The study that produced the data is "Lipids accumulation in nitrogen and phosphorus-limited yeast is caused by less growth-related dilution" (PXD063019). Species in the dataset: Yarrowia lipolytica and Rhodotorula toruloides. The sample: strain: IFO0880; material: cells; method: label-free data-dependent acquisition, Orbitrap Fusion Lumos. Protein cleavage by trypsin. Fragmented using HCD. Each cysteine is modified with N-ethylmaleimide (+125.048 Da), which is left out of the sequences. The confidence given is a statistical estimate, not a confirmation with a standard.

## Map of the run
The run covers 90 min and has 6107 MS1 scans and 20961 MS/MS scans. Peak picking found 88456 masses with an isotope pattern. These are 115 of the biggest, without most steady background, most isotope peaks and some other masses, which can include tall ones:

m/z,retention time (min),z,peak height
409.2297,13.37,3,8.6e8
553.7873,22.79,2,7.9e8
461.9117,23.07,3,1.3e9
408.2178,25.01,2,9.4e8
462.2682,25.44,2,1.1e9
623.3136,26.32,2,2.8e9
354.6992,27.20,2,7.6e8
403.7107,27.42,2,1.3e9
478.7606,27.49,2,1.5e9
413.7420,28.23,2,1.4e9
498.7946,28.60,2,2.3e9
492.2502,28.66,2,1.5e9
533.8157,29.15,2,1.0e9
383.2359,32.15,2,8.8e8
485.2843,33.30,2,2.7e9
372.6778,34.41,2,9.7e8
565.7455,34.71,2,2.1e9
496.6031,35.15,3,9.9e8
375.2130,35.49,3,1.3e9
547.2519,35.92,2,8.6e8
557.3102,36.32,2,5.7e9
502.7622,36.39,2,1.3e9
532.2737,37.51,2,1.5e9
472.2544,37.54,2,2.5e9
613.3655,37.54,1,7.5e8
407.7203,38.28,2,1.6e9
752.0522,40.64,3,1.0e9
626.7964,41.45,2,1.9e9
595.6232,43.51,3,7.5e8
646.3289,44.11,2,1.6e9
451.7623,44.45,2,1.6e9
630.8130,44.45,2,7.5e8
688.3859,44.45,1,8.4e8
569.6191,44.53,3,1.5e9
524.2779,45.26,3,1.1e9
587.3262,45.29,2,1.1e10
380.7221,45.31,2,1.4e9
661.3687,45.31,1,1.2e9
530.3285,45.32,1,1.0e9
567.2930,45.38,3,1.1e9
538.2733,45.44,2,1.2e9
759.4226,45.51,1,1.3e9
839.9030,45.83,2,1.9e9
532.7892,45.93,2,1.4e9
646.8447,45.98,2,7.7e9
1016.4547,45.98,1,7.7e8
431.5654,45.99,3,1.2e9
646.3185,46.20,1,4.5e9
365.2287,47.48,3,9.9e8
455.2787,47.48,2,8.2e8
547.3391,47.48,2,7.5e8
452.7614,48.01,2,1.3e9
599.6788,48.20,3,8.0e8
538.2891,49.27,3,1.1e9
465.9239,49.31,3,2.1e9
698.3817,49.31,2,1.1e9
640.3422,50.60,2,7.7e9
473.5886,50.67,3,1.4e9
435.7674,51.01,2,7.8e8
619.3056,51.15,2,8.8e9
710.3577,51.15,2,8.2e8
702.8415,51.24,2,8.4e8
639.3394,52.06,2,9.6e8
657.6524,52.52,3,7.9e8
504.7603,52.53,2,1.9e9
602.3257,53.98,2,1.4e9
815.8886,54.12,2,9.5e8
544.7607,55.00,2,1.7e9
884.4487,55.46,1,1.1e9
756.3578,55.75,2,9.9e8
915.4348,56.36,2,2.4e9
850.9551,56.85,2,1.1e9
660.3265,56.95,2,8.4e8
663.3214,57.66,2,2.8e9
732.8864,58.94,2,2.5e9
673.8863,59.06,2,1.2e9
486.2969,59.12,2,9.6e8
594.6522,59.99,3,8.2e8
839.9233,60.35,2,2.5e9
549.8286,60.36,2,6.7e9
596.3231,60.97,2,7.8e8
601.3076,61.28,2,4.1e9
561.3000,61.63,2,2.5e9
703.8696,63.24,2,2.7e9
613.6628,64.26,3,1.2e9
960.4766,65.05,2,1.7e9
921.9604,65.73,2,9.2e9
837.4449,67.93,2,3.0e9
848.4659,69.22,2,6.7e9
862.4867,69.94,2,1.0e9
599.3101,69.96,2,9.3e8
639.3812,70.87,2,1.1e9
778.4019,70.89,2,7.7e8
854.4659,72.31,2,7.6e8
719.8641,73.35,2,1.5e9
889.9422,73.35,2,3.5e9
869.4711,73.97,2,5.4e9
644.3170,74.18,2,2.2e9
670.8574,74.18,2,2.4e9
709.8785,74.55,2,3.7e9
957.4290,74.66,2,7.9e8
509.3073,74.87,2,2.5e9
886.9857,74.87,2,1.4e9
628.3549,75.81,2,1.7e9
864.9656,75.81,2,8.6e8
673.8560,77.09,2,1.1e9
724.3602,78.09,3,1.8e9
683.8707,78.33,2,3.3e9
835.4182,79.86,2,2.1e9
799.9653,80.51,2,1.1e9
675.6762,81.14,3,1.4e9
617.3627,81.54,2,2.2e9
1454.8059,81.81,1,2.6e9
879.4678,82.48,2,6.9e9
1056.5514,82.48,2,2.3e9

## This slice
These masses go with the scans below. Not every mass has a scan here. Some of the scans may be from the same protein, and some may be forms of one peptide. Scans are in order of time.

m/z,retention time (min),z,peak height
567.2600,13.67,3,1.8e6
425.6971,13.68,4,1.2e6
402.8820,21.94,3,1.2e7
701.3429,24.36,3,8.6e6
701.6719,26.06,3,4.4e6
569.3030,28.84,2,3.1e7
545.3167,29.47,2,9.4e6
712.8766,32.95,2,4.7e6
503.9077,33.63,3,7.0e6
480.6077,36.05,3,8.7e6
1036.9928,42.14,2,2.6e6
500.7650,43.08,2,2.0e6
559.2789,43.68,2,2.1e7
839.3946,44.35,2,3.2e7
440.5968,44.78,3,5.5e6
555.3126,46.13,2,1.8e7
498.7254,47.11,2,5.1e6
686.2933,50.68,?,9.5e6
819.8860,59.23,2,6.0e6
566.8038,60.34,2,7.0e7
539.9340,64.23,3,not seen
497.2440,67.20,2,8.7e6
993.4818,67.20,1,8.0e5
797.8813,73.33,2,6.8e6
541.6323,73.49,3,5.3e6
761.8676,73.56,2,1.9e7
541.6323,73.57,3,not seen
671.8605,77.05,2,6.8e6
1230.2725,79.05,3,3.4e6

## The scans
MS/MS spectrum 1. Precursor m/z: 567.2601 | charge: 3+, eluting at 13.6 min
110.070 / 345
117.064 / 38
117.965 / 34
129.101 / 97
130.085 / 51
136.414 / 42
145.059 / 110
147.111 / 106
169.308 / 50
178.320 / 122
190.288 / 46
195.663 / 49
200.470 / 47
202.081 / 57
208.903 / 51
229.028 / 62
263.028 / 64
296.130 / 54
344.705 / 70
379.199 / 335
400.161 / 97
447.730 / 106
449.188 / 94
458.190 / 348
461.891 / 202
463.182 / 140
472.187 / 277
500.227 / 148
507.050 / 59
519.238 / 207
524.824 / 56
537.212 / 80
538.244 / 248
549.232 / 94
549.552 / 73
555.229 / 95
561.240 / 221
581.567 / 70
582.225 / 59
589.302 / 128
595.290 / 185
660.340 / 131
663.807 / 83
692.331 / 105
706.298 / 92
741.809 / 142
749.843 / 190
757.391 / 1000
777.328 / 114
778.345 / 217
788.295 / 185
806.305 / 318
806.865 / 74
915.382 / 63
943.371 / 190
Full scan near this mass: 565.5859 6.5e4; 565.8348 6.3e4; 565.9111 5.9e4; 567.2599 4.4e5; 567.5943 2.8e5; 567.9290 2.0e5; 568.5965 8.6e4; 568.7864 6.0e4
Interpretation: SGGN(+0.98)GHASHHPAGWGAAK [confident]
From: Proteophosphoglycan ppg4 (FGENESH: predicted gene_14.109, A0A0K3CNX5)
Assigned peaks: 110.070 imm(H); 117.064 a2; 129.101 y1-H2O; 130.085 y1-NH3; 145.059 b2; 147.111 y1; 202.081 b3; 296.130 internal-HAS; 379.199 y8++; 447.730 y9++; 463.182 b10-H2O++; 472.187 b10++; 500.227 y15+++; 519.238 y16+++; 538.244 y17+++; 582.225 b7; 589.302 y6; 595.290 y12++; 660.340 y7; 692.331 y14++; 706.298 b15++; 741.809 b16++; 749.843 y15++; 757.391 y8; 777.328 b17++; 788.295 b9-H2O; 806.305 b9; 806.865 y17++; 943.371 b10

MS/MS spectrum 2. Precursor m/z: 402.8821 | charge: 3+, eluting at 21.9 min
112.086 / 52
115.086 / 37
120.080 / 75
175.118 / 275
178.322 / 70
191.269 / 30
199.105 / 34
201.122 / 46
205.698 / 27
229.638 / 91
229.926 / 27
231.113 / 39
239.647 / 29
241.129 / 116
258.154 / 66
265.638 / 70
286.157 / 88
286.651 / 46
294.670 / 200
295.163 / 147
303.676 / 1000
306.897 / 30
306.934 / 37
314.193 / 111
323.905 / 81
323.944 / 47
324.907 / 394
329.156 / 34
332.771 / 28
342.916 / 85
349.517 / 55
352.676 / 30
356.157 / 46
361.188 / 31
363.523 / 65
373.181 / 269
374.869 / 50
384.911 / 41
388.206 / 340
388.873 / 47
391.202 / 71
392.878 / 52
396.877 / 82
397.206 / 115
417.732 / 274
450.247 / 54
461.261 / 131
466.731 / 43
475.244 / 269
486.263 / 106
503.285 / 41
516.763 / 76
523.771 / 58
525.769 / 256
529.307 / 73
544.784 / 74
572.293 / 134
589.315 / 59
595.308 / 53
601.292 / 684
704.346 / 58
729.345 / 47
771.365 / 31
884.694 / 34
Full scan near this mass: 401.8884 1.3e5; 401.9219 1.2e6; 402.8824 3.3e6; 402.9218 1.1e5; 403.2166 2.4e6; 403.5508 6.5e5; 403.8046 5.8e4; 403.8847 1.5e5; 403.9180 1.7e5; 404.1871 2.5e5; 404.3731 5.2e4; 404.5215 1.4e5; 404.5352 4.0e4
Interpretation: TRDLDQFRR [confident]
From: RHTO0S05e03906g1_1 (RHTO0S_05e03906g, A0A061ATK9)
Assigned peaks: 112.086 imm(R-NH3); 120.080 imm(F); 175.118 y1; 239.647 y3++; 241.129 b2-NH3; 258.154 b2; 295.163 y4-NH3++; 303.676 y4++; 314.193 y2-NH3; 352.676 y5-NH3++; 356.157 b3-NH3; 361.188 y5++; 373.181 b3; 396.877 prec-H2O+++; 397.206 prec-NH3+++; 417.732 y6++; 461.261 y3-NH3; 466.731 y7-NH3++; 475.244 y7++; 486.263 b4; 516.763 b8++; 544.784 y8-NH3++; 589.315 y4-NH3; 601.292 b5; 704.346 y5-NH3; 729.345 b6

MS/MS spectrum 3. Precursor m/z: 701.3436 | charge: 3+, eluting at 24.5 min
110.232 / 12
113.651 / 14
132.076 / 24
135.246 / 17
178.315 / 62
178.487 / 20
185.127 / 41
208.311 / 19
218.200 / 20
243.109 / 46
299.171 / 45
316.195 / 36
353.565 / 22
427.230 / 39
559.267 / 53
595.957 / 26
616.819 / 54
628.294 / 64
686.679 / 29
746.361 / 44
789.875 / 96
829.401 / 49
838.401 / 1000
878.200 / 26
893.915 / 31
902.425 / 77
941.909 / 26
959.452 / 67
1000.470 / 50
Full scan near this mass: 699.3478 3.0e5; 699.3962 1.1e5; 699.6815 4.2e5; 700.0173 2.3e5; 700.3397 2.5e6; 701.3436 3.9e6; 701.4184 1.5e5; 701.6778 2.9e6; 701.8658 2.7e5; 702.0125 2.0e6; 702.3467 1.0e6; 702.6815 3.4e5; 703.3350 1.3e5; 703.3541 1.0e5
Interpretation: LANQPSGSDTNGRPSSSALSR [probable]
From: Microtubule associated protein (AAT19DRAFT_15659, A0A2T0A7T6)
Assigned peaks: 185.127 b2; 243.109 internal-NQ; 299.171 b3; 427.230 b4; 616.819 y12++; 746.361 y15++; 789.875 y16++; 829.401 y17-H2O++; 838.401 y17++; 893.915 y18-NH3++; 902.425 y18++; 959.452 y19++

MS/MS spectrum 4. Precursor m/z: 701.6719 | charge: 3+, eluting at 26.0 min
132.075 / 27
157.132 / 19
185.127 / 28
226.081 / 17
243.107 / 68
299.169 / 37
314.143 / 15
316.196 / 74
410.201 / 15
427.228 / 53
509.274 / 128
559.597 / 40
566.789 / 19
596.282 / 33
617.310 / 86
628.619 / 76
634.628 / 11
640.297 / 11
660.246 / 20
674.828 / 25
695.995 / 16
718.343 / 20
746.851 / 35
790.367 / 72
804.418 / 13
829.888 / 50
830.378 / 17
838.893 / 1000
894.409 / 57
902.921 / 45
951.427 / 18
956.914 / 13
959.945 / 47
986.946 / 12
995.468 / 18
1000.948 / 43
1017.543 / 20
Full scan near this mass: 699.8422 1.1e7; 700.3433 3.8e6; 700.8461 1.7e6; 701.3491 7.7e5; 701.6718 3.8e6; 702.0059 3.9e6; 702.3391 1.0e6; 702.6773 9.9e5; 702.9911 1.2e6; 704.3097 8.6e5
Against scan 3, the neutral mass is about 0.98 Da heavier. Recurring here: scan 3's b2, b3 and b4. Moved by the same mass, divided by the ion's charge: that scan's y12++ to 617.310, y15++ to 746.851, y16++ to 790.367, y17++ to 838.893, y18++ to 902.921.
Interpretation: LANQPSGSDTN(+0.98)GRPSSSALSR [confident]
From: Microtubule associated protein (AAT19DRAFT_15659, A0A2T0A7T6)
Assigned peaks: 157.132 a2; 185.127 b2; 243.107 internal-NQ; 299.169 b3; 314.143 internal-ANQ; 410.201 b4-NH3; 427.228 b4; 509.274 y10++; 566.789 y11++; 617.310 y12++; 640.297 y19+++; 674.828 y13++; 695.995 prec-NH3+++; 718.343 y14++; 746.851 y15++; 790.367 y16++; 804.418 y8; 829.888 y17-H2O++; 830.378 y17-NH3++; 838.893 y17++; 894.409 y18-NH3++; 902.921 y18++; 951.427 y19-NH3++; 959.945 y19++; 986.946 y20-NH3++; 995.468 y20++; 1017.543 y10

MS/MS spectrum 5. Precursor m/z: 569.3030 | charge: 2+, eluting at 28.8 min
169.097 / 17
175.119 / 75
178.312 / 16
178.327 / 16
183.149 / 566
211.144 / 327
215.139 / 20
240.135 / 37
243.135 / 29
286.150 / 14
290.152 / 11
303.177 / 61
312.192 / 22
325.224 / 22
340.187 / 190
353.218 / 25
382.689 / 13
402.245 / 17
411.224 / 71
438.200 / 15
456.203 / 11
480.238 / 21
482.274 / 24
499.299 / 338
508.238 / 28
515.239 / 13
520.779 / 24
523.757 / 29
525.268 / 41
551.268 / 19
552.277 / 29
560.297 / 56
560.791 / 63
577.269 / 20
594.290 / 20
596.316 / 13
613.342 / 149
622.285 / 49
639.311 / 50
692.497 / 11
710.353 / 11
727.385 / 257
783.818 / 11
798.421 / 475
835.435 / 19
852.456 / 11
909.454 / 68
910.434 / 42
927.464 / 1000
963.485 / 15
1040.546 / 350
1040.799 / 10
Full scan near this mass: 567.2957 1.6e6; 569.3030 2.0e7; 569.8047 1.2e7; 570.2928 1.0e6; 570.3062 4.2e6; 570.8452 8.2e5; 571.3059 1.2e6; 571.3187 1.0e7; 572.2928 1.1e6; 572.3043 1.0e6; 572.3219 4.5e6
Interpretation: PLEANNPVQR [confident]
From: Microtubule associated protein (AAT19DRAFT_15659, A0A2T0A7T6)
Assigned peaks: 175.119 y1; 183.149 a2; 211.144 b2; 215.139 internal-LE-CO; 243.135 internal-LE; 286.150 y2-NH3; 303.177 y2; 312.192 a3; 340.187 b3; 402.245 y3; 411.224 b4; 482.274 y4-NH3; 499.299 y4; 508.238 b5-NH3; 520.779 y9++; 525.268 b5; 560.297 prec-H2O++; 560.791 prec-NH3++; 596.316 y5-NH3; 613.342 y5; 622.285 b6-NH3; 639.311 b6; 710.353 y6-NH3; 727.385 y6; 798.421 y7; 835.435 b8; 909.454 y8-H2O; 910.434 y8-NH3; 927.464 y8; 963.485 b9; 1040.546 y9

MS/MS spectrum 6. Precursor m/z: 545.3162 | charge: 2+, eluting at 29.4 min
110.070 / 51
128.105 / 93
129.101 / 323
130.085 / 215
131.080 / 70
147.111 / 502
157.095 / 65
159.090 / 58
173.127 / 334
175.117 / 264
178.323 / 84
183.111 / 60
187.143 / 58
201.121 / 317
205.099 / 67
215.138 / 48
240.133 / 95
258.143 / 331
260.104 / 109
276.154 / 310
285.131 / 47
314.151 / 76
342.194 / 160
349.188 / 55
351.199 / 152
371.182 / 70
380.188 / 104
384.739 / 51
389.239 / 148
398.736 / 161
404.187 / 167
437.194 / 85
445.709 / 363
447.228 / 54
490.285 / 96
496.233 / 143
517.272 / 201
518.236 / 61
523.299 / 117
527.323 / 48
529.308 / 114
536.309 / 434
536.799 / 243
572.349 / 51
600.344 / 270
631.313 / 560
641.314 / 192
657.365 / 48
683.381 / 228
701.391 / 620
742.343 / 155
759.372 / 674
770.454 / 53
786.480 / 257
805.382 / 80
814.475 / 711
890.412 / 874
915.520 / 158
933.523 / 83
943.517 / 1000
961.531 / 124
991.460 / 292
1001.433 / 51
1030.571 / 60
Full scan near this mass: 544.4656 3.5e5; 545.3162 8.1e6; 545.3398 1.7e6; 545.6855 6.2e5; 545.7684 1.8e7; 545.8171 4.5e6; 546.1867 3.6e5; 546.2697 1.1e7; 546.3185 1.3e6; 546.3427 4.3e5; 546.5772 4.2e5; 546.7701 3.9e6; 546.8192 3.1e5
Interpretation: RTSALATLEK [probable]
From: BY PROTMAP: gi|472584223|gb|EMS21829.1| DUF221 domain containing membrane protein [Rhodosporidium toruloides NP11] gi|647394451|emb|CDR35681.1| RHTO0S01e04764g1_1 [Rhodosporidium toruloides] (FGENESH: predicted gene_10.148, A0A0K3CLY2)
Assigned peaks: 129.101 y1-H2O; 130.085 y1-NH3; 147.111 y1; 187.143 internal-TL-CO; 215.138 internal-TL; 258.143 y2-H2O; 276.154 y2; 342.194 b7-H2O++; 351.199 b7++; 389.239 y3; 398.736 b8-H2O++; 490.285 y4; 529.308 b5; 536.309 prec-H2O++; 536.799 prec-NH3++; 572.349 a6; 600.344 b6; 683.381 b7-H2O; 701.391 b7; 786.480 a8; 814.475 b8; 915.520 y9-H2O; 933.523 y9; 943.517 b9
Probable second peptide in the scan: VTMQNLNDR, 2+, precursor 545.77. Ions: 175.117 y1; 201.121 b2; 404.187 y3; 517.272 y4; 631.313 y5; 759.372 y6; 890.412 y7; 991.460 y8

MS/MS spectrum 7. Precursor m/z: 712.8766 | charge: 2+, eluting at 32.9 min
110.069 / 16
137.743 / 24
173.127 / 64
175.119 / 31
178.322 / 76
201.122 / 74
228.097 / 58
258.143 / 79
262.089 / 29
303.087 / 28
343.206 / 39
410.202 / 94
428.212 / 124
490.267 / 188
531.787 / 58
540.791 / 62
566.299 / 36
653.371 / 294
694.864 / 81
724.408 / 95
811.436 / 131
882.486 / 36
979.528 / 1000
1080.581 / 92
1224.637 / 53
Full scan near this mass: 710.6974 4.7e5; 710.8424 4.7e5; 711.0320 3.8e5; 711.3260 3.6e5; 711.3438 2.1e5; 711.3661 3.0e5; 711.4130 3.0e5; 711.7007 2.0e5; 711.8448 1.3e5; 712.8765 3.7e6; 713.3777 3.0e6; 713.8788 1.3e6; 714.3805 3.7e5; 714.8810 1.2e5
Interpretation: SLGSTPASAPAAAPAR [confident]
From: Microtubule associated protein (AAT19DRAFT_15659, A0A2T0A7T6)
Assigned peaks: 173.127 a2; 175.119 y1; 201.122 b2; 258.143 b3; 343.206 y3; 428.212 b5-H2O; 490.267 y11++; 531.787 y12-H2O++; 540.791 y12++; 653.371 y7; 724.408 y8; 811.436 y9; 882.486 y10; 979.528 y11; 1080.581 y12; 1224.637 y14

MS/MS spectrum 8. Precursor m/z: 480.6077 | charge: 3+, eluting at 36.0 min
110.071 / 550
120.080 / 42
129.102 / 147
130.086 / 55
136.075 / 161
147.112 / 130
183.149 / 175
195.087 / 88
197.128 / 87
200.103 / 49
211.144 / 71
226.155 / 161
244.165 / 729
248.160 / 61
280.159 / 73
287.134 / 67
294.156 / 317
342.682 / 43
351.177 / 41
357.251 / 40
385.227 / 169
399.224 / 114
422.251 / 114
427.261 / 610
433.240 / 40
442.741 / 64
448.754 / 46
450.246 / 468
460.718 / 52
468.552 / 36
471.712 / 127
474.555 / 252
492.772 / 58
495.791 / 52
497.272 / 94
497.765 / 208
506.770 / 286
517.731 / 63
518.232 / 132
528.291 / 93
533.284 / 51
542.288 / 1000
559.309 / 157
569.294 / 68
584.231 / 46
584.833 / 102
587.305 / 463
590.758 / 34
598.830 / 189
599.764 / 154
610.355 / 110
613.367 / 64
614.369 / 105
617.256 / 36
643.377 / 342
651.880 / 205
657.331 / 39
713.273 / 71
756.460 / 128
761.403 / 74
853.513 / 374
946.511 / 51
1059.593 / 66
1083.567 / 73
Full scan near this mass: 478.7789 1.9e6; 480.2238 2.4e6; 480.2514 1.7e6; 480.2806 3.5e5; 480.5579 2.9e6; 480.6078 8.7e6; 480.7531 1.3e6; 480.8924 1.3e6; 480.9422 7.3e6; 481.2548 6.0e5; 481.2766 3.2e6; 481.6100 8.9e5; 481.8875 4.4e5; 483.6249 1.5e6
Interpretation: HGVGVHPISQALPK [confident]
From: Microtubule associated protein (AAT19DRAFT_15659, A0A2T0A7T6)
Assigned peaks: 110.071 imm(H); 129.102 y1-H2O; 130.086 y1-NH3; 147.112 y1; 183.149 internal-PI-CO; 195.087 b2; 200.103 internal-QA; 211.144 internal-PI; 226.155 y2-H2O; 244.165 y2; 287.134 internal-SQA; 294.156 b3; 342.682 b7++; 351.177 b4; 357.251 y3; 399.224 b8++; 422.251 a5; 427.261 y8++; 442.741 b9++; 450.246 b5; 495.791 y9++; 497.272 internal-PISQA; 497.765 b10-H2O++; 506.770 b10++; 533.284 b11-H2O++; 542.288 b11++; 559.309 a6; 569.294 b6-H2O; 587.305 b6; 598.830 b12++; 610.355 internal-PISQAL; 614.369 y12-H2O++; 643.377 y6; 651.880 y13++; 756.460 y7; 853.513 y8; 1083.567 b11

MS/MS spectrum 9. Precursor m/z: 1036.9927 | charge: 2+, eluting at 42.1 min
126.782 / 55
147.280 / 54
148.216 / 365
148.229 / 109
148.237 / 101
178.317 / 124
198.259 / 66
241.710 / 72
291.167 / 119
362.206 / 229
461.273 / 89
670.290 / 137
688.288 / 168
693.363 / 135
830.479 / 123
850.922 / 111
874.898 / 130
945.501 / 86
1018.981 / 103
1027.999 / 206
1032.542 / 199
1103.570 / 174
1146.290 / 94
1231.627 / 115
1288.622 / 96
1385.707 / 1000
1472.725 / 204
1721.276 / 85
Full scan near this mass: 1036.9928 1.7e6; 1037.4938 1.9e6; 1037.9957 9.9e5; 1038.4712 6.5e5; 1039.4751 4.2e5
Interpretation: VEGSGGNSPGGAASDAGQLVAGSK [probable]
From: a variant or close relative of RHTO0S13e01002g1_1 (RHTO0S_13e01002g, A0A061BBN4)
Assigned peaks: 291.167 y3; 362.206 y4; 461.273 y5; 670.290 b8-H2O; 688.288 b8; 693.363 y16++; 830.479 y9; 850.922 y20++; 945.501 y10; 1027.999 prec-H2O++; 1032.542 y11; 1103.570 y12; 1231.627 y14; 1385.707 y16; 1472.725 y17

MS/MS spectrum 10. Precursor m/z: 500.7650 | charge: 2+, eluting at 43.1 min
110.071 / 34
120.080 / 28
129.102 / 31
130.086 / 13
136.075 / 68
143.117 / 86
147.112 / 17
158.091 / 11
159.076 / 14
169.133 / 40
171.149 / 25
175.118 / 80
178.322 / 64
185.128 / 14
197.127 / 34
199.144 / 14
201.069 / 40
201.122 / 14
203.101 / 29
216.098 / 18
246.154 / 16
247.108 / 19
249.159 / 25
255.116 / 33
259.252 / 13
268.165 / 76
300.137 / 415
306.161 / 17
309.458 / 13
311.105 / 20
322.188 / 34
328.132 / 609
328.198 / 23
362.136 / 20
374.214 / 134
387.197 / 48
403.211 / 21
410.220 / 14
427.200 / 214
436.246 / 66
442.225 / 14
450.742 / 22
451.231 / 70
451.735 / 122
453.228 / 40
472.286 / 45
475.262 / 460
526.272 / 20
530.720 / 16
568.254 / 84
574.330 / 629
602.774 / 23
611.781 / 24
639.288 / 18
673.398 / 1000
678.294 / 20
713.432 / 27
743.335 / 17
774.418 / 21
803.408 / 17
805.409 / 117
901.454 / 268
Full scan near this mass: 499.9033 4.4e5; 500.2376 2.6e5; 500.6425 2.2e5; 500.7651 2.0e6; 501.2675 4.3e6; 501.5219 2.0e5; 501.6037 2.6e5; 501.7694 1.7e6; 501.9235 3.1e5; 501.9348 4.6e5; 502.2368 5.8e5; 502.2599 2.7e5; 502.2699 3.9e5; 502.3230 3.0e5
Interpretation: VCVVTGAAR [confident]
From: D-arabinitol 2-dehydrogenase (AAT19DRAFT_9990, A0A2T0A1L0)
Assigned peaks: 158.091 y1-NH3; 159.076 internal-TG; 171.149 internal-VV-CO; 175.118 y1; 199.144 internal-VV; 201.122 internal-VT; 246.154 y2; 300.137 a2; 328.132 b2; 328.198 y7-H2O++; 374.214 y4; 427.200 b3; 442.225 y8-H2O++; 451.231 y8++; 475.262 y5; 526.272 b4; 574.330 y6; 673.398 y7; 901.454 y8

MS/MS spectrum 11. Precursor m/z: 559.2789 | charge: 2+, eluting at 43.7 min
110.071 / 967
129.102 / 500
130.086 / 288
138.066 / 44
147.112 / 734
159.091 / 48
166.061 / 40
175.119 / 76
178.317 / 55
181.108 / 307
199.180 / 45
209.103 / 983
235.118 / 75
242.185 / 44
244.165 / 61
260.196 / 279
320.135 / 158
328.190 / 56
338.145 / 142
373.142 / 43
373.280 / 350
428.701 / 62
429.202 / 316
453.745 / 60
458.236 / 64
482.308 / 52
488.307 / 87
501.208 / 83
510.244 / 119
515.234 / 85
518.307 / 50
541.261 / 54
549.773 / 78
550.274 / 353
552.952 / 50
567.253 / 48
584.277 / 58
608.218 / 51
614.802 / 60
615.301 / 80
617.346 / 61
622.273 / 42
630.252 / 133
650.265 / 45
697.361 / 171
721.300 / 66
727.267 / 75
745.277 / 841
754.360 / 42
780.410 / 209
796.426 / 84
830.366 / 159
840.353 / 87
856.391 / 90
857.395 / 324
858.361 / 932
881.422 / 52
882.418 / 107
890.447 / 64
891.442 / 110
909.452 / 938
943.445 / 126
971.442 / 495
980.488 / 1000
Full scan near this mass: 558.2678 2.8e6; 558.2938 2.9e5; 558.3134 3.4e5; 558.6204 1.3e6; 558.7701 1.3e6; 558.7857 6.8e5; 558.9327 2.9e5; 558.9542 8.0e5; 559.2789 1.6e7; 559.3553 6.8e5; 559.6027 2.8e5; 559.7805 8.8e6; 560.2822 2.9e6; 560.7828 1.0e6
Interpretation: HAEYEDLLK [confident]
From: RHTO0S05e03906g1_1 (RHTO0S_05e03906g, A0A061ATK9)
Assigned peaks: 110.071 imm(H); 129.102 y1-H2O; 130.086 y1-NH3; 147.112 y1; 181.108 a2; 209.103 b2; 242.185 y2-H2O; 260.196 y2; 320.135 b3-H2O; 338.145 b3; 373.142 b6++; 373.280 y3; 488.307 y4; 501.208 b4; 550.274 prec-H2O++; 617.346 y5; 630.252 b5; 727.267 b6-H2O; 745.277 b6; 780.410 y6; 830.366 a7; 840.353 b7-H2O; 858.361 b7; 891.442 y7-H2O; 909.452 y7; 943.445 a8; 971.442 b8; 980.488 y8

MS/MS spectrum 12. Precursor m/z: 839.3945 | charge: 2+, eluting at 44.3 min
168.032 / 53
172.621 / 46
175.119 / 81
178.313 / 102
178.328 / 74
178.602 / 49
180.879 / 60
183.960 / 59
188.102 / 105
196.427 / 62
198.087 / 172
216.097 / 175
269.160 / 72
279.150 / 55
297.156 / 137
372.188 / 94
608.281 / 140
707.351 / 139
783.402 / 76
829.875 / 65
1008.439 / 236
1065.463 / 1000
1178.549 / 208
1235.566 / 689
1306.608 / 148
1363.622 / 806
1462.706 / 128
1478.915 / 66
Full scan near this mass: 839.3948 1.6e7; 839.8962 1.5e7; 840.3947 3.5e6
Interpretation: NTVGAGLGGEDVSNTMR [confident]
From: Proteophosphoglycan ppg4 (FGENESH: predicted gene_14.109, A0A0K3CNX5)
Assigned peaks: 175.119 y1; 188.102 a2; 198.087 b2-H2O; 216.097 b2; 297.156 b3-H2O; 372.188 b4; 608.281 y5; 707.351 y6; 1008.439 y9; 1065.463 y10; 1178.549 y11; 1235.566 y12; 1306.608 y13; 1363.622 y14; 1462.706 y15

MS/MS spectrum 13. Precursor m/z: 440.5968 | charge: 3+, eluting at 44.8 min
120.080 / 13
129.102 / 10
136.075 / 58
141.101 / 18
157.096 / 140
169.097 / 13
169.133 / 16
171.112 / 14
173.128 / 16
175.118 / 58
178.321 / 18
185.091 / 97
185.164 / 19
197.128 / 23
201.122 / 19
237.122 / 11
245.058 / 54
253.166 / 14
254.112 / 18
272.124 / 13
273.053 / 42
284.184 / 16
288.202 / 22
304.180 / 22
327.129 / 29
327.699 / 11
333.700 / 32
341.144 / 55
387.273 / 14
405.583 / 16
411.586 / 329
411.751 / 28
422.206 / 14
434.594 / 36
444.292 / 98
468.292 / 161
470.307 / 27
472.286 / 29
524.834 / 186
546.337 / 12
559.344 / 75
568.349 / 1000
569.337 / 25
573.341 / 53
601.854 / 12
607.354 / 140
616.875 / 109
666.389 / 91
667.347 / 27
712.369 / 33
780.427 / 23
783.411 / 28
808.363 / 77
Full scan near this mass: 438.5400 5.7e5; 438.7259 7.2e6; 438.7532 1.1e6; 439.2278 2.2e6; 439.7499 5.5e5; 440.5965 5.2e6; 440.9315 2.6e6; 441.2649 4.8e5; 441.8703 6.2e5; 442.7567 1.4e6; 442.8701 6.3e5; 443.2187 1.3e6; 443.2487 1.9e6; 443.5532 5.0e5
Interpretation: SPSLLRPPPTVR [confident]
From: Proteophosphoglycan ppg4 (FGENESH: predicted gene_14.109, A0A0K3CNX5)
Assigned peaks: 157.096 a2; 173.128 internal-SL-CO; 175.118 y1; 185.091 b2; 201.122 internal-SL; 254.112 b3-H2O; 272.124 b3; 327.699 b6++; 333.700 y6++; 411.586 y11+++; 411.751 y7++; 434.594 prec-H2O+++; 468.292 y8++; 470.307 internal-SLLR; 472.286 y4; 524.834 y9++; 559.344 y10-H2O++; 568.349 y10++; 569.337 y5; 573.341 b11++; 616.875 y11++; 666.389 y6

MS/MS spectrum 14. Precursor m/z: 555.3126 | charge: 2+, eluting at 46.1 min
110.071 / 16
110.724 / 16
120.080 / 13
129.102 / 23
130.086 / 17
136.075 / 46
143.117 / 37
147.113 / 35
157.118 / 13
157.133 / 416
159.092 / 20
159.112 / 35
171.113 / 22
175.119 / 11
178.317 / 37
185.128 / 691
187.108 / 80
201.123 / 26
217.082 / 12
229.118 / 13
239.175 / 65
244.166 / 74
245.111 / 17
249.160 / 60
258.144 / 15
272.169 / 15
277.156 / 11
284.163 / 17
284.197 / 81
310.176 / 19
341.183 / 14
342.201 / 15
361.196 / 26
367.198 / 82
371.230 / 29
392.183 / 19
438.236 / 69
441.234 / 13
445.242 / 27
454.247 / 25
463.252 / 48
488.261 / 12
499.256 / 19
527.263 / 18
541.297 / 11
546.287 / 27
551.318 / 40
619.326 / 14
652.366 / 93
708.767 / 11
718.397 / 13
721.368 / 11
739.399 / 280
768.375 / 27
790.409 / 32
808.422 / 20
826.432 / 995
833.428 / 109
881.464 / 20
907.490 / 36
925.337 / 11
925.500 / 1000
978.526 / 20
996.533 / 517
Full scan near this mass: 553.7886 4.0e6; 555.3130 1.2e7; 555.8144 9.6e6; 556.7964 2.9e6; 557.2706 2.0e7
Interpretation: IAVSSTLAGYK [confident]
From: WHIM1 domain-containing protein (FGENESH: predicted gene_5.581, A0A0K3CF73)
Assigned peaks: 129.102 y1-H2O; 130.086 y1-NH3; 136.075 imm(Y); 143.117 internal-AV-CO; 147.113 y1; 157.133 a2; 159.112 internal-VS-CO; 171.113 internal-AV; 185.128 b2; 187.108 internal-VS; 258.144 internal-AVS; 284.197 b3; 310.176 y2; 361.196 y7-H2O++; 367.198 y3; 371.230 b4; 438.236 y4; 454.247 y9-H2O++; 463.252 y9++; 541.297 b6-H2O; 551.318 y5; 652.366 y6; 739.399 y7; 808.422 y8-H2O; 826.432 y8; 907.490 y9-H2O; 925.500 y9; 978.526 y10-H2O; 996.533 y10

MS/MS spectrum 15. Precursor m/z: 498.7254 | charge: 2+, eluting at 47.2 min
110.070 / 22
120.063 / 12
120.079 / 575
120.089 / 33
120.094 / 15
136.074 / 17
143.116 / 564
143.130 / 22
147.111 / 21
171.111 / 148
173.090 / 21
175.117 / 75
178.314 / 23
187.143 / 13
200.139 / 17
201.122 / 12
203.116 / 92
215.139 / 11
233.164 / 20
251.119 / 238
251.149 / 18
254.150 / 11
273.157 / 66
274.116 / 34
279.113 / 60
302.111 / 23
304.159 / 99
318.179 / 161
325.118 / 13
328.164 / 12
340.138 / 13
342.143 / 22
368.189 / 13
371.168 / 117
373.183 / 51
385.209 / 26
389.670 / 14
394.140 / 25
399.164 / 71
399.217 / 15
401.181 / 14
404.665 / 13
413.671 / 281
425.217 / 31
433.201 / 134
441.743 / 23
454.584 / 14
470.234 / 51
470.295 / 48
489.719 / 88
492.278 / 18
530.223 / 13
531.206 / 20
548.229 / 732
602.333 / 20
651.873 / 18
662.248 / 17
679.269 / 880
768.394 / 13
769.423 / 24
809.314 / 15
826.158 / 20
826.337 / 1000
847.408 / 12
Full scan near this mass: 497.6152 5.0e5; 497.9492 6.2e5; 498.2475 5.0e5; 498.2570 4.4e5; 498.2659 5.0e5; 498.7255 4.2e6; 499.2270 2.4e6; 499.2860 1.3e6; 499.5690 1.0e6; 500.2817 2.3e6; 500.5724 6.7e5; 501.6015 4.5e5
Interpretation: GLFMDEER [confident]
From: Putative UbiE/COQ5 family methyltransferase (AAT19DRAFT_8873, A0A2T0AIF7)
Assigned peaks: 120.079 imm(F); 143.116 a2; 171.111 b2; 175.117 y1; 251.119 internal-FM-CO; 279.113 internal-FM; 304.159 y2; 318.179 b3; 340.138 y5++; 394.140 internal-FMD; 404.665 y6-H2O++; 413.671 y6++; 433.201 y3; 489.719 prec-H2O++; 530.223 y4-H2O; 531.206 y4-NH3; 548.229 y4; 662.248 y5-NH3; 679.269 y5; 809.314 y6-NH3; 826.337 y6

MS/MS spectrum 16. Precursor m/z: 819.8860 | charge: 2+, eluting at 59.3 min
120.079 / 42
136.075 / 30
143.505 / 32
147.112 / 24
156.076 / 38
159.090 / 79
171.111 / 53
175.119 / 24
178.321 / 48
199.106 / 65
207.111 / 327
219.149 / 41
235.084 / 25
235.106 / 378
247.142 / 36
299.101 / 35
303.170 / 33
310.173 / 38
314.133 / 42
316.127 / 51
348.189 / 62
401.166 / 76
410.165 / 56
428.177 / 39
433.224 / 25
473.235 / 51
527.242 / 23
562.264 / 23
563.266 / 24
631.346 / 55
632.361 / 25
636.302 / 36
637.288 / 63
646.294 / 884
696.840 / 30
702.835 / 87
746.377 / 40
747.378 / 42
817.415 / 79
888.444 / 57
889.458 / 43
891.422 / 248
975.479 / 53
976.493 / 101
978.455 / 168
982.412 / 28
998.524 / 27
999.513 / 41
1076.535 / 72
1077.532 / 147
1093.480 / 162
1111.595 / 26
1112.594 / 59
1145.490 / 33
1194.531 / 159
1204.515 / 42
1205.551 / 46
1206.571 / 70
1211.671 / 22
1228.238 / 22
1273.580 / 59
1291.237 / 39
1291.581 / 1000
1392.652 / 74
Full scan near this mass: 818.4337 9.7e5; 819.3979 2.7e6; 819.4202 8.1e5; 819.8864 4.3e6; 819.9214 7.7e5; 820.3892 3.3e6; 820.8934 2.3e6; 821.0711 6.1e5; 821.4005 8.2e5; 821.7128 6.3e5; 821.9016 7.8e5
Interpretation: SFIPTDSPGTYYYK [confident]
From: Endochitinase (FGENESH: predicted gene_2.566, A0A0K3CEB4)
Assigned peaks: 120.079 imm(F); 136.075 imm(Y); 147.112 y1; 171.111 internal-PT-CO; 199.106 internal-PT; 207.111 a2; 235.106 b2; 310.173 y2; 314.133 internal-PTD; 348.189 b3; 401.166 internal-PTDS; 428.177 internal-TYY; 473.235 y3; 636.302 y4; 637.288 y11-H2O++; 646.294 y11++; 702.835 y12++; 891.422 y7; 978.455 y8; 1093.480 y9; 1194.531 y10; 1273.580 y11-H2O; 1291.581 y11

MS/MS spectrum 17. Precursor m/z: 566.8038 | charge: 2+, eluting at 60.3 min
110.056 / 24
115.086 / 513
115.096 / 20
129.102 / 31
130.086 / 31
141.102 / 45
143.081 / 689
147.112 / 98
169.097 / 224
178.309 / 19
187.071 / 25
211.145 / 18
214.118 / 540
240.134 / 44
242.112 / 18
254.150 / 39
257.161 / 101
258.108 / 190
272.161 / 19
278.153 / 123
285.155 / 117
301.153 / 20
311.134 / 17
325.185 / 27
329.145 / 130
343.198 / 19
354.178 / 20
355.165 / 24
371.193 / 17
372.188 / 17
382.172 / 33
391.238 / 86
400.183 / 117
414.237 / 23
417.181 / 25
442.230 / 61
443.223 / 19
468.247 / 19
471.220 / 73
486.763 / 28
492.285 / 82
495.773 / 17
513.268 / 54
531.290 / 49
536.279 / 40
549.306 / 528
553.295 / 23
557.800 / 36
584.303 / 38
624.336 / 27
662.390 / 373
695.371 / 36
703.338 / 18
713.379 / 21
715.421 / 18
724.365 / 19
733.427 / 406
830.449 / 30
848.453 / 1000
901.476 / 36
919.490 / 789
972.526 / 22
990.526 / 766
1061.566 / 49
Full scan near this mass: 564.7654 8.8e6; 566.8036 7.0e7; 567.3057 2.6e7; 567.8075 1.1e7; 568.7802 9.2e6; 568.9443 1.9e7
Interpretation: AAAADALGTLMK [confident]
From: Microtubule associated protein (AAT19DRAFT_15659, A0A2T0A7T6)
Assigned peaks: 115.086 a2; 129.102 y1-H2O; 130.086 y1-NH3; 143.081 b2; 147.112 y1; 187.071 internal-AD; 214.118 b3; 254.150 internal-LGT-H2O; 257.161 a4; 258.108 internal-AAD; 272.161 internal-LGT; 278.153 y2; 285.155 b4; 329.145 internal-AAAD; 343.198 internal-ALGT; 371.193 internal-ADAL; 372.188 a5; 382.172 b5-H2O; 391.238 y3; 400.183 b5; 443.223 a6; 471.220 b6; 486.763 y10-H2O++; 492.285 y4; 531.290 y11++; 549.306 y5; 557.800 prec-H2O++; 584.303 b7; 662.390 y6; 715.421 y7-H2O; 724.365 b9-H2O; 733.427 y7; 830.449 y8-H2O; 848.453 y8; 901.476 y9-H2O; 919.490 y9; 972.526 y10-H2O; 990.526 y10; 1061.566 y11

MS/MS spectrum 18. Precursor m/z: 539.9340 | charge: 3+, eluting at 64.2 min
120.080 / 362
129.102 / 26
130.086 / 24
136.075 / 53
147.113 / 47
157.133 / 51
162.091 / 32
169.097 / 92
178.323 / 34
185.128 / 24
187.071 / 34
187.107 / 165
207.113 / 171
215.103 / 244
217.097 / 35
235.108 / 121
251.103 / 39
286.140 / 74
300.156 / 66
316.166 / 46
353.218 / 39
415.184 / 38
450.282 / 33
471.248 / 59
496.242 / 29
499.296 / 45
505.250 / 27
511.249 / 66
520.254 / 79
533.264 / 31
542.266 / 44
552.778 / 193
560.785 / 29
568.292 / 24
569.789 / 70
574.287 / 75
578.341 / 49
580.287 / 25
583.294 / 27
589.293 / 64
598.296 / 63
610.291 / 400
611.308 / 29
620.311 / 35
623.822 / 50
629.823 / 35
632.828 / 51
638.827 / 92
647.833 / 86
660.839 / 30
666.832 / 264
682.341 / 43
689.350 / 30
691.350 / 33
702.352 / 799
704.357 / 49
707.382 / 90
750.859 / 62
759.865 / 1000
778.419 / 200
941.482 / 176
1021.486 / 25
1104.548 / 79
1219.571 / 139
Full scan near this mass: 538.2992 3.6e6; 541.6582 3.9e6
Interpretation: VDALDYYAEQFRK [confident]
From: BY PROTMAP: gi|472584223|gb|EMS21829.1| DUF221 domain containing membrane protein [Rhodosporidium toruloides NP11] gi|647394451|emb|CDR35681.1| RHTO0S01e04764g1_1 [Rhodosporidium toruloides] (FGENESH: predicted gene_10.148, A0A0K3CLY2)
Assigned peaks: 120.080 imm(F); 129.102 y1-H2O; 130.086 y1-NH3; 136.075 imm(Y); 147.113 y1; 157.133 internal-AL-CO; 185.128 internal-AL; 187.071 internal-DA; 187.107 a2; 207.113 internal-YA-CO; 215.103 b2; 235.108 internal-YA; 286.140 b3; 300.156 internal-DAL; 415.184 internal-DALD; 450.282 y3; 471.248 y7++; 496.242 b5-H2O; 552.778 y8++; 578.341 y4; 610.291 y9++; 666.832 y10++; 702.352 y11++; 707.382 y5; 750.859 y12-H2O++; 759.865 y12++; 778.419 y6; 941.482 y7; 1104.548 y8; 1219.571 y9

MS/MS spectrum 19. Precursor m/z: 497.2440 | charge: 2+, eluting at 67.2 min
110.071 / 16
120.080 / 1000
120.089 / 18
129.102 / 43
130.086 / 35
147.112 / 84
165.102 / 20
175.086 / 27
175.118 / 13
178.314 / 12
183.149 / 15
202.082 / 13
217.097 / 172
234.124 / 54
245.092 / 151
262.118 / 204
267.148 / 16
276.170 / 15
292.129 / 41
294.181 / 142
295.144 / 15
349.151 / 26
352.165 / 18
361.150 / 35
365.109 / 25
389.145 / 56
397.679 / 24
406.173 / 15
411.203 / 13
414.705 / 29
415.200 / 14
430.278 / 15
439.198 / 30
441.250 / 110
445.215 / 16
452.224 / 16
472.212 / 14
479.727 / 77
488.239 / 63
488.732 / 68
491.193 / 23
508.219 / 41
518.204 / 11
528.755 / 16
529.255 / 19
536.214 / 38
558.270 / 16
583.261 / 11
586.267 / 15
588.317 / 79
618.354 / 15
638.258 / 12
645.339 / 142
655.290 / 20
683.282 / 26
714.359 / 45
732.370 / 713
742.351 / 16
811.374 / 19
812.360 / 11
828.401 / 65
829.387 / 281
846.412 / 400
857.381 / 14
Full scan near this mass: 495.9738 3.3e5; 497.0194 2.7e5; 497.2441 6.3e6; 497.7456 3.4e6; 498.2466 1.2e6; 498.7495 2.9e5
Interpretation: FNSGFFFK [confident]
From: RHTO0S15e02674g1_1 (RHTO0S_15e02674g, A0A061BIW8)
Assigned peaks: 120.080 imm(F); 129.102 y1-H2O; 130.086 y1-NH3; 147.112 y1; 202.082 internal-NS; 234.124 a2; 245.092 b2-NH3; 262.118 b2; 267.148 internal-FF-CO; 276.170 y2-H2O; 292.129 internal-SGF; 294.181 y2; 295.144 internal-FF; 349.151 b3; 352.165 internal-GFF; 389.145 b4-NH3; 406.173 b4; 414.705 y7-H2O++; 415.200 y7-NH3++; 439.198 internal-SGFF; 441.250 y3; 488.239 prec-H2O++; 488.732 prec-NH3++; 536.214 b5-NH3; 588.317 y4; 645.339 y5; 683.282 b6-NH3; 714.359 y6-H2O; 732.370 y6; 828.401 y7-H2O; 829.387 y7-NH3; 846.412 y7

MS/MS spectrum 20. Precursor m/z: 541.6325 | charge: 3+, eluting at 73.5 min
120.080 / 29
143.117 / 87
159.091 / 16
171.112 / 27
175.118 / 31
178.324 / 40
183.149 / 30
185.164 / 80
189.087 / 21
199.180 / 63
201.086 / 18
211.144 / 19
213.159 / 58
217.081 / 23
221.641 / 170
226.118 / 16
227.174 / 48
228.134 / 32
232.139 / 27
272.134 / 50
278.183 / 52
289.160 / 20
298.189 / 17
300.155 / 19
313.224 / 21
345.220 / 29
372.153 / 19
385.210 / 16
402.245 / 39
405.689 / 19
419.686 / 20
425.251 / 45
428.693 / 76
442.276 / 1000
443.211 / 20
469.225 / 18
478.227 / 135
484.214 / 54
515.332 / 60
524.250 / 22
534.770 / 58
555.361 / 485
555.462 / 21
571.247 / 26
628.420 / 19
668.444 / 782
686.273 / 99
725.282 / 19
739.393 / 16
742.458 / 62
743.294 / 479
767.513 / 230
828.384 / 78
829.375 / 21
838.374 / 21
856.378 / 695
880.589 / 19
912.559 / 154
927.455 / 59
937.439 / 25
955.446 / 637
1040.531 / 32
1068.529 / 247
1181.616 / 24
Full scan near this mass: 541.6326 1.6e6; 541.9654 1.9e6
Interpretation: RDPDSN(+0.98)GLVILPIGR [confident]
From: WHIM1 domain-containing protein (FGENESH: predicted gene_5.581, A0A0K3CF73)
Assigned peaks: 143.117 internal-GL-CO; 171.112 internal-GL; 175.118 y1; 183.149 internal-LP-CO; 185.164 internal-LV-CO; 199.180 internal-IL-CO; 211.144 internal-LP; 213.159 internal-LV; 221.641 y4++; 227.174 internal-IL; 232.139 y2; 272.134 b2; 278.183 y5++; 345.220 y3; 372.153 b7++; 385.210 internal-N(+0.98)GLV; 419.686 b8-H2O++; 425.251 y4-NH3; 428.693 b8++; 442.276 y4; 469.225 b9-H2O++; 478.227 b9++; 484.214 b4; 534.770 b10++; 555.361 y5; 571.247 b5; 668.444 y6; 686.273 b6; 725.282 b7-H2O; 743.294 b7; 767.513 y7; 828.384 a8; 838.374 b8-H2O; 856.378 b8; 880.589 y8; 927.455 a9; 937.439 b9-H2O; 955.446 b9; 1040.531 a10; 1068.529 b10; 1181.616 b11

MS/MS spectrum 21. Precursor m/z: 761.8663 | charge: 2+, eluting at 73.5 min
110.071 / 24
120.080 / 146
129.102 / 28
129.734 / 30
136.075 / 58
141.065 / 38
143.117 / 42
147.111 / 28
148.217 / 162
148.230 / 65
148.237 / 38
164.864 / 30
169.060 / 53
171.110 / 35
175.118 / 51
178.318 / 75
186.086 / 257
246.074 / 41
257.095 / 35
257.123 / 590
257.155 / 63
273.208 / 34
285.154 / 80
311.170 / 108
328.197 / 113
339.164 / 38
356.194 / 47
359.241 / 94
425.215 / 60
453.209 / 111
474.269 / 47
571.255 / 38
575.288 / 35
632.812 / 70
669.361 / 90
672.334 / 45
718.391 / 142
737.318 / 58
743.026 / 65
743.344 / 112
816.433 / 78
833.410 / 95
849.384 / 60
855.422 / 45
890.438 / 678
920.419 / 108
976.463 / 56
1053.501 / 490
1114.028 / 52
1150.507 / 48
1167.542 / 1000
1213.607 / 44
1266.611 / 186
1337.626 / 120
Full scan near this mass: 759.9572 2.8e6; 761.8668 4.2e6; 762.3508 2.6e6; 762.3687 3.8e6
Interpretation: ANAVNYGDMLDALR [confident]
From: Proteophosphoglycan ppg4 (FGENESH: predicted gene_14.109, A0A0K3CNX5)
Assigned peaks: 136.075 imm(Y); 143.117 internal-AV-CO; 169.060 b2-NH3; 171.110 internal-AV; 175.118 y1; 186.086 b2; 257.123 b3; 285.154 internal-NAV; 328.197 a4; 339.164 b4-NH3; 356.194 b4; 359.241 y3; 453.209 b5-NH3; 474.269 y4; 718.391 y6; 833.410 y7; 890.438 y8; 1053.501 y9; 1150.507 y10-NH3; 1167.542 y10; 1266.611 y11; 1337.626 y12

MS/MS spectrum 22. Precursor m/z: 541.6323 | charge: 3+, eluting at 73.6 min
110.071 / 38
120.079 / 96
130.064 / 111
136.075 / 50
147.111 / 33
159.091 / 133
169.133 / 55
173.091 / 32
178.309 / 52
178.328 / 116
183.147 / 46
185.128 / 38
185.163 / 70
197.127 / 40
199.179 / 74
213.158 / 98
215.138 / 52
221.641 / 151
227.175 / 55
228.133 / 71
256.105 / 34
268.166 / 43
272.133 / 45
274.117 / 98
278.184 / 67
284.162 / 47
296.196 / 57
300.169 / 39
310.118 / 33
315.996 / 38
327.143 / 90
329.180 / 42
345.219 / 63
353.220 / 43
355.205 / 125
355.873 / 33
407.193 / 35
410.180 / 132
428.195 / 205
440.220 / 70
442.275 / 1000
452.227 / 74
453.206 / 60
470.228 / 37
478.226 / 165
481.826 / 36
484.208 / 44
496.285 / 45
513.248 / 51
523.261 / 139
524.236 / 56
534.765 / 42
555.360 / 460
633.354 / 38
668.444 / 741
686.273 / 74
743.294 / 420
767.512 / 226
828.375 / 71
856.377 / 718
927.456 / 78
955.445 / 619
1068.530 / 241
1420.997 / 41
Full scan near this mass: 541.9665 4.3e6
Same precursor as scan 20 and at about the same time. Recurring here: that scan's b10, b10++, y4, y4++, y5, y5++, y6 and y7.
Interpretation: RDPDSN(+0.98)GLVILPIGR [confident]
From: WHIM1 domain-containing protein (FGENESH: predicted gene_5.581, A0A0K3CF73)
Assigned peaks: 185.163 internal-LV-CO; 199.179 internal-IL-CO; 213.158 internal-LV; 221.641 y4++; 227.175 internal-IL; 268.166 internal-PIG; 272.133 b2; 278.184 y5++; 442.275 y4; 478.226 b9++; 484.208 b4; 534.765 b10++; 555.360 y5; 668.444 y6; 686.273 b6; 743.294 b7; 767.512 y7; 856.377 b8; 927.456 a9; 955.445 b9; 1068.530 b10

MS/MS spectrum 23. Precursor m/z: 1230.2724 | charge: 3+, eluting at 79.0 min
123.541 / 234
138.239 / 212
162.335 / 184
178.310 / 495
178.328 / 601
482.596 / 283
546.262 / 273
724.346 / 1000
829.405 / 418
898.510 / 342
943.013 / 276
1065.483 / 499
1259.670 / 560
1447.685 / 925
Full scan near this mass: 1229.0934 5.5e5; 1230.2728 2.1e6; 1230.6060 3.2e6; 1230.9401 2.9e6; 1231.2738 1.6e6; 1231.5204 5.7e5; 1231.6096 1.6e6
Interpretation: AALALSQSRPTYPASESVSDPLPWVQDEVASSSSR [possible]
From: Proteophosphoglycan ppg4 (FGENESH: predicted gene_14.109, A0A0K3CNX5), if the peptide is right
Assigned peaks: 724.346 y13++; 829.405 y15++; 898.510 b9; 1065.483 y10; 1259.670 b12; 1447.685 y13

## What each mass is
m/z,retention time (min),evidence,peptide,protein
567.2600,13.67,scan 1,SGGN(+0.98)GHASHHPAGWGAAK,Proteophosphoglycan ppg4 (A0A0K3CNX5)
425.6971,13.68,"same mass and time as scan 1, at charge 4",SGGN(+0.98)GHASHHPAGWGAAK,Proteophosphoglycan ppg4 (A0A0K3CNX5)
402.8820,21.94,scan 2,TRDLDQFRR,RHTO0S05e03906g1_1 (A0A061ATK9)
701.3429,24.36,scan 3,LANQPSGSDTNGRPSSSALSR,Microtubule associated protein (A0A2T0A7T6)
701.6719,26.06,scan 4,LANQPSGSDTN(+0.98)GRPSSSALSR,Microtubule associated protein (A0A2T0A7T6)
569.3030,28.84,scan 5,PLEANNPVQR,Microtubule associated protein (A0A2T0A7T6)
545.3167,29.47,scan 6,RTSALATLEK,BY PROTMAP: gi|472584223|gb|EMS21829.1| DUF221 domain containing membrane protein [Rhodosporidium toruloides NP11] gi|647394451|emb|CDR35681.1| RHTO0S01e04764g1_1 [Rhodosporidium toruloides] (A0A0K3CLY2)
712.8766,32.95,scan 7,SLGSTPASAPAAAPAR,Microtubule associated protein (A0A2T0A7T6)
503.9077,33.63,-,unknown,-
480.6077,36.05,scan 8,HGVGVHPISQALPK,Microtubule associated protein (A0A2T0A7T6)
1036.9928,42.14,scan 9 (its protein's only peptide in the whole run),VEGSGGNSPGGAASDAGQLVAGSK,a variant or close relative of RHTO0S13e01002g1_1 (A0A061BBN4) (rests on one peptide)
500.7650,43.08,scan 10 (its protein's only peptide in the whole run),VCVVTGAAR,D-arabinitol 2-dehydrogenase (A0A2T0A1L0) (rests on one peptide)
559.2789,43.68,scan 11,HAEYEDLLK,RHTO0S05e03906g1_1 (A0A061ATK9)
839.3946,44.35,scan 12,NTVGAGLGGEDVSNTMR,Proteophosphoglycan ppg4 (A0A0K3CNX5)
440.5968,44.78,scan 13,SPSLLRPPPTVR,Proteophosphoglycan ppg4 (A0A0K3CNX5)
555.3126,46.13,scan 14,IAVSSTLAGYK,WHIM1 domain-containing protein (A0A0K3CF73)
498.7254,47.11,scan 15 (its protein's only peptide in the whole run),GLFMDEER,Putative UbiE/COQ5 family methyltransferase (A0A2T0AIF7) (rests on one peptide)
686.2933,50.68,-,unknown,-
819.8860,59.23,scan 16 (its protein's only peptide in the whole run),SFIPTDSPGTYYYK,Endochitinase (A0A0K3CEB4) (rests on one peptide)
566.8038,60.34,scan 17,AAAADALGTLMK,Microtubule associated protein (A0A2T0A7T6)
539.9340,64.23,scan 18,VDALDYYAEQFRK,BY PROTMAP: gi|472584223|gb|EMS21829.1| DUF221 domain containing membrane protein [Rhodosporidium toruloides NP11] gi|647394451|emb|CDR35681.1| RHTO0S01e04764g1_1 [Rhodosporidium toruloides] (A0A0K3CLY2)
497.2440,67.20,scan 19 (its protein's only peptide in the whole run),FNSGFFFK,RHTO0S15e02674g1_1 (A0A061BIW8) (rests on one peptide)
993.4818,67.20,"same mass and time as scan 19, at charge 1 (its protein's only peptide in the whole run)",FNSGFFFK,RHTO0S15e02674g1_1 (A0A061BIW8) (rests on one peptide)
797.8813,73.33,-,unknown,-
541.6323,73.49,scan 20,RDPDSN(+0.98)GLVILPIGR,WHIM1 domain-containing protein (A0A0K3CF73)
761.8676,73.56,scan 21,ANAVNYGDMLDALR,Proteophosphoglycan ppg4 (A0A0K3CNX5)
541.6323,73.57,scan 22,RDPDSN(+0.98)GLVILPIGR,WHIM1 domain-containing protein (A0A0K3CF73)
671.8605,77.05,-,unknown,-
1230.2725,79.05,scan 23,AALALSQSRPTYPASESVSDPLPWVQDEVASSSSR (uncertain),"Proteophosphoglycan ppg4 (A0A0K3CNX5), if the peptide is right"

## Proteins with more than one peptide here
- Scans 1, 12, 13 and 21: 4 peptides of Proteophosphoglycan ppg4 (FGENESH: predicted gene_14.109, A0A0K3CNX5). These scans cover residues 53-69, 188-199 and 261-292 of its 1054 residues. Scan 23 may belong here too.
- Scans 2 and 11: 2 peptides of RHTO0S05e03906g1_1 (RHTO0S_05e03906g, A0A061ATK9). These scans cover residues 147-155 and 176-184 of its 503 residues.
- Scans 3, 4, 5, 7, 8 and 17: 5 peptides of Microtubule associated protein (AAT19DRAFT_15659, A0A2T0A7T6). These scans cover residues 865-876, 1442-1451, 1540-1555, 1871-1884 and 2324-2344 of its 2527 residues.
- Scans 6 and 18: 2 peptides of BY PROTMAP: gi|472584223|gb|EMS21829.1| DUF221 domain containing membrane protein [Rhodosporidium toruloides NP11] gi|647394451|emb|CDR35681.1| RHTO0S01e04764g1_1 [Rhodosporidium toruloides] (FGENESH: predicted gene_10.148, A0A0K3CLY2). These scans cover residues 290-299 and 402-414 of its 1031 residues.
- Scans 14, 20 and 22: 2 peptides of WHIM1 domain-containing protein (FGENESH: predicted gene_5.581, A0A0K3CF73). These scans cover residues 262-276 and 306-316 of its 608 residues.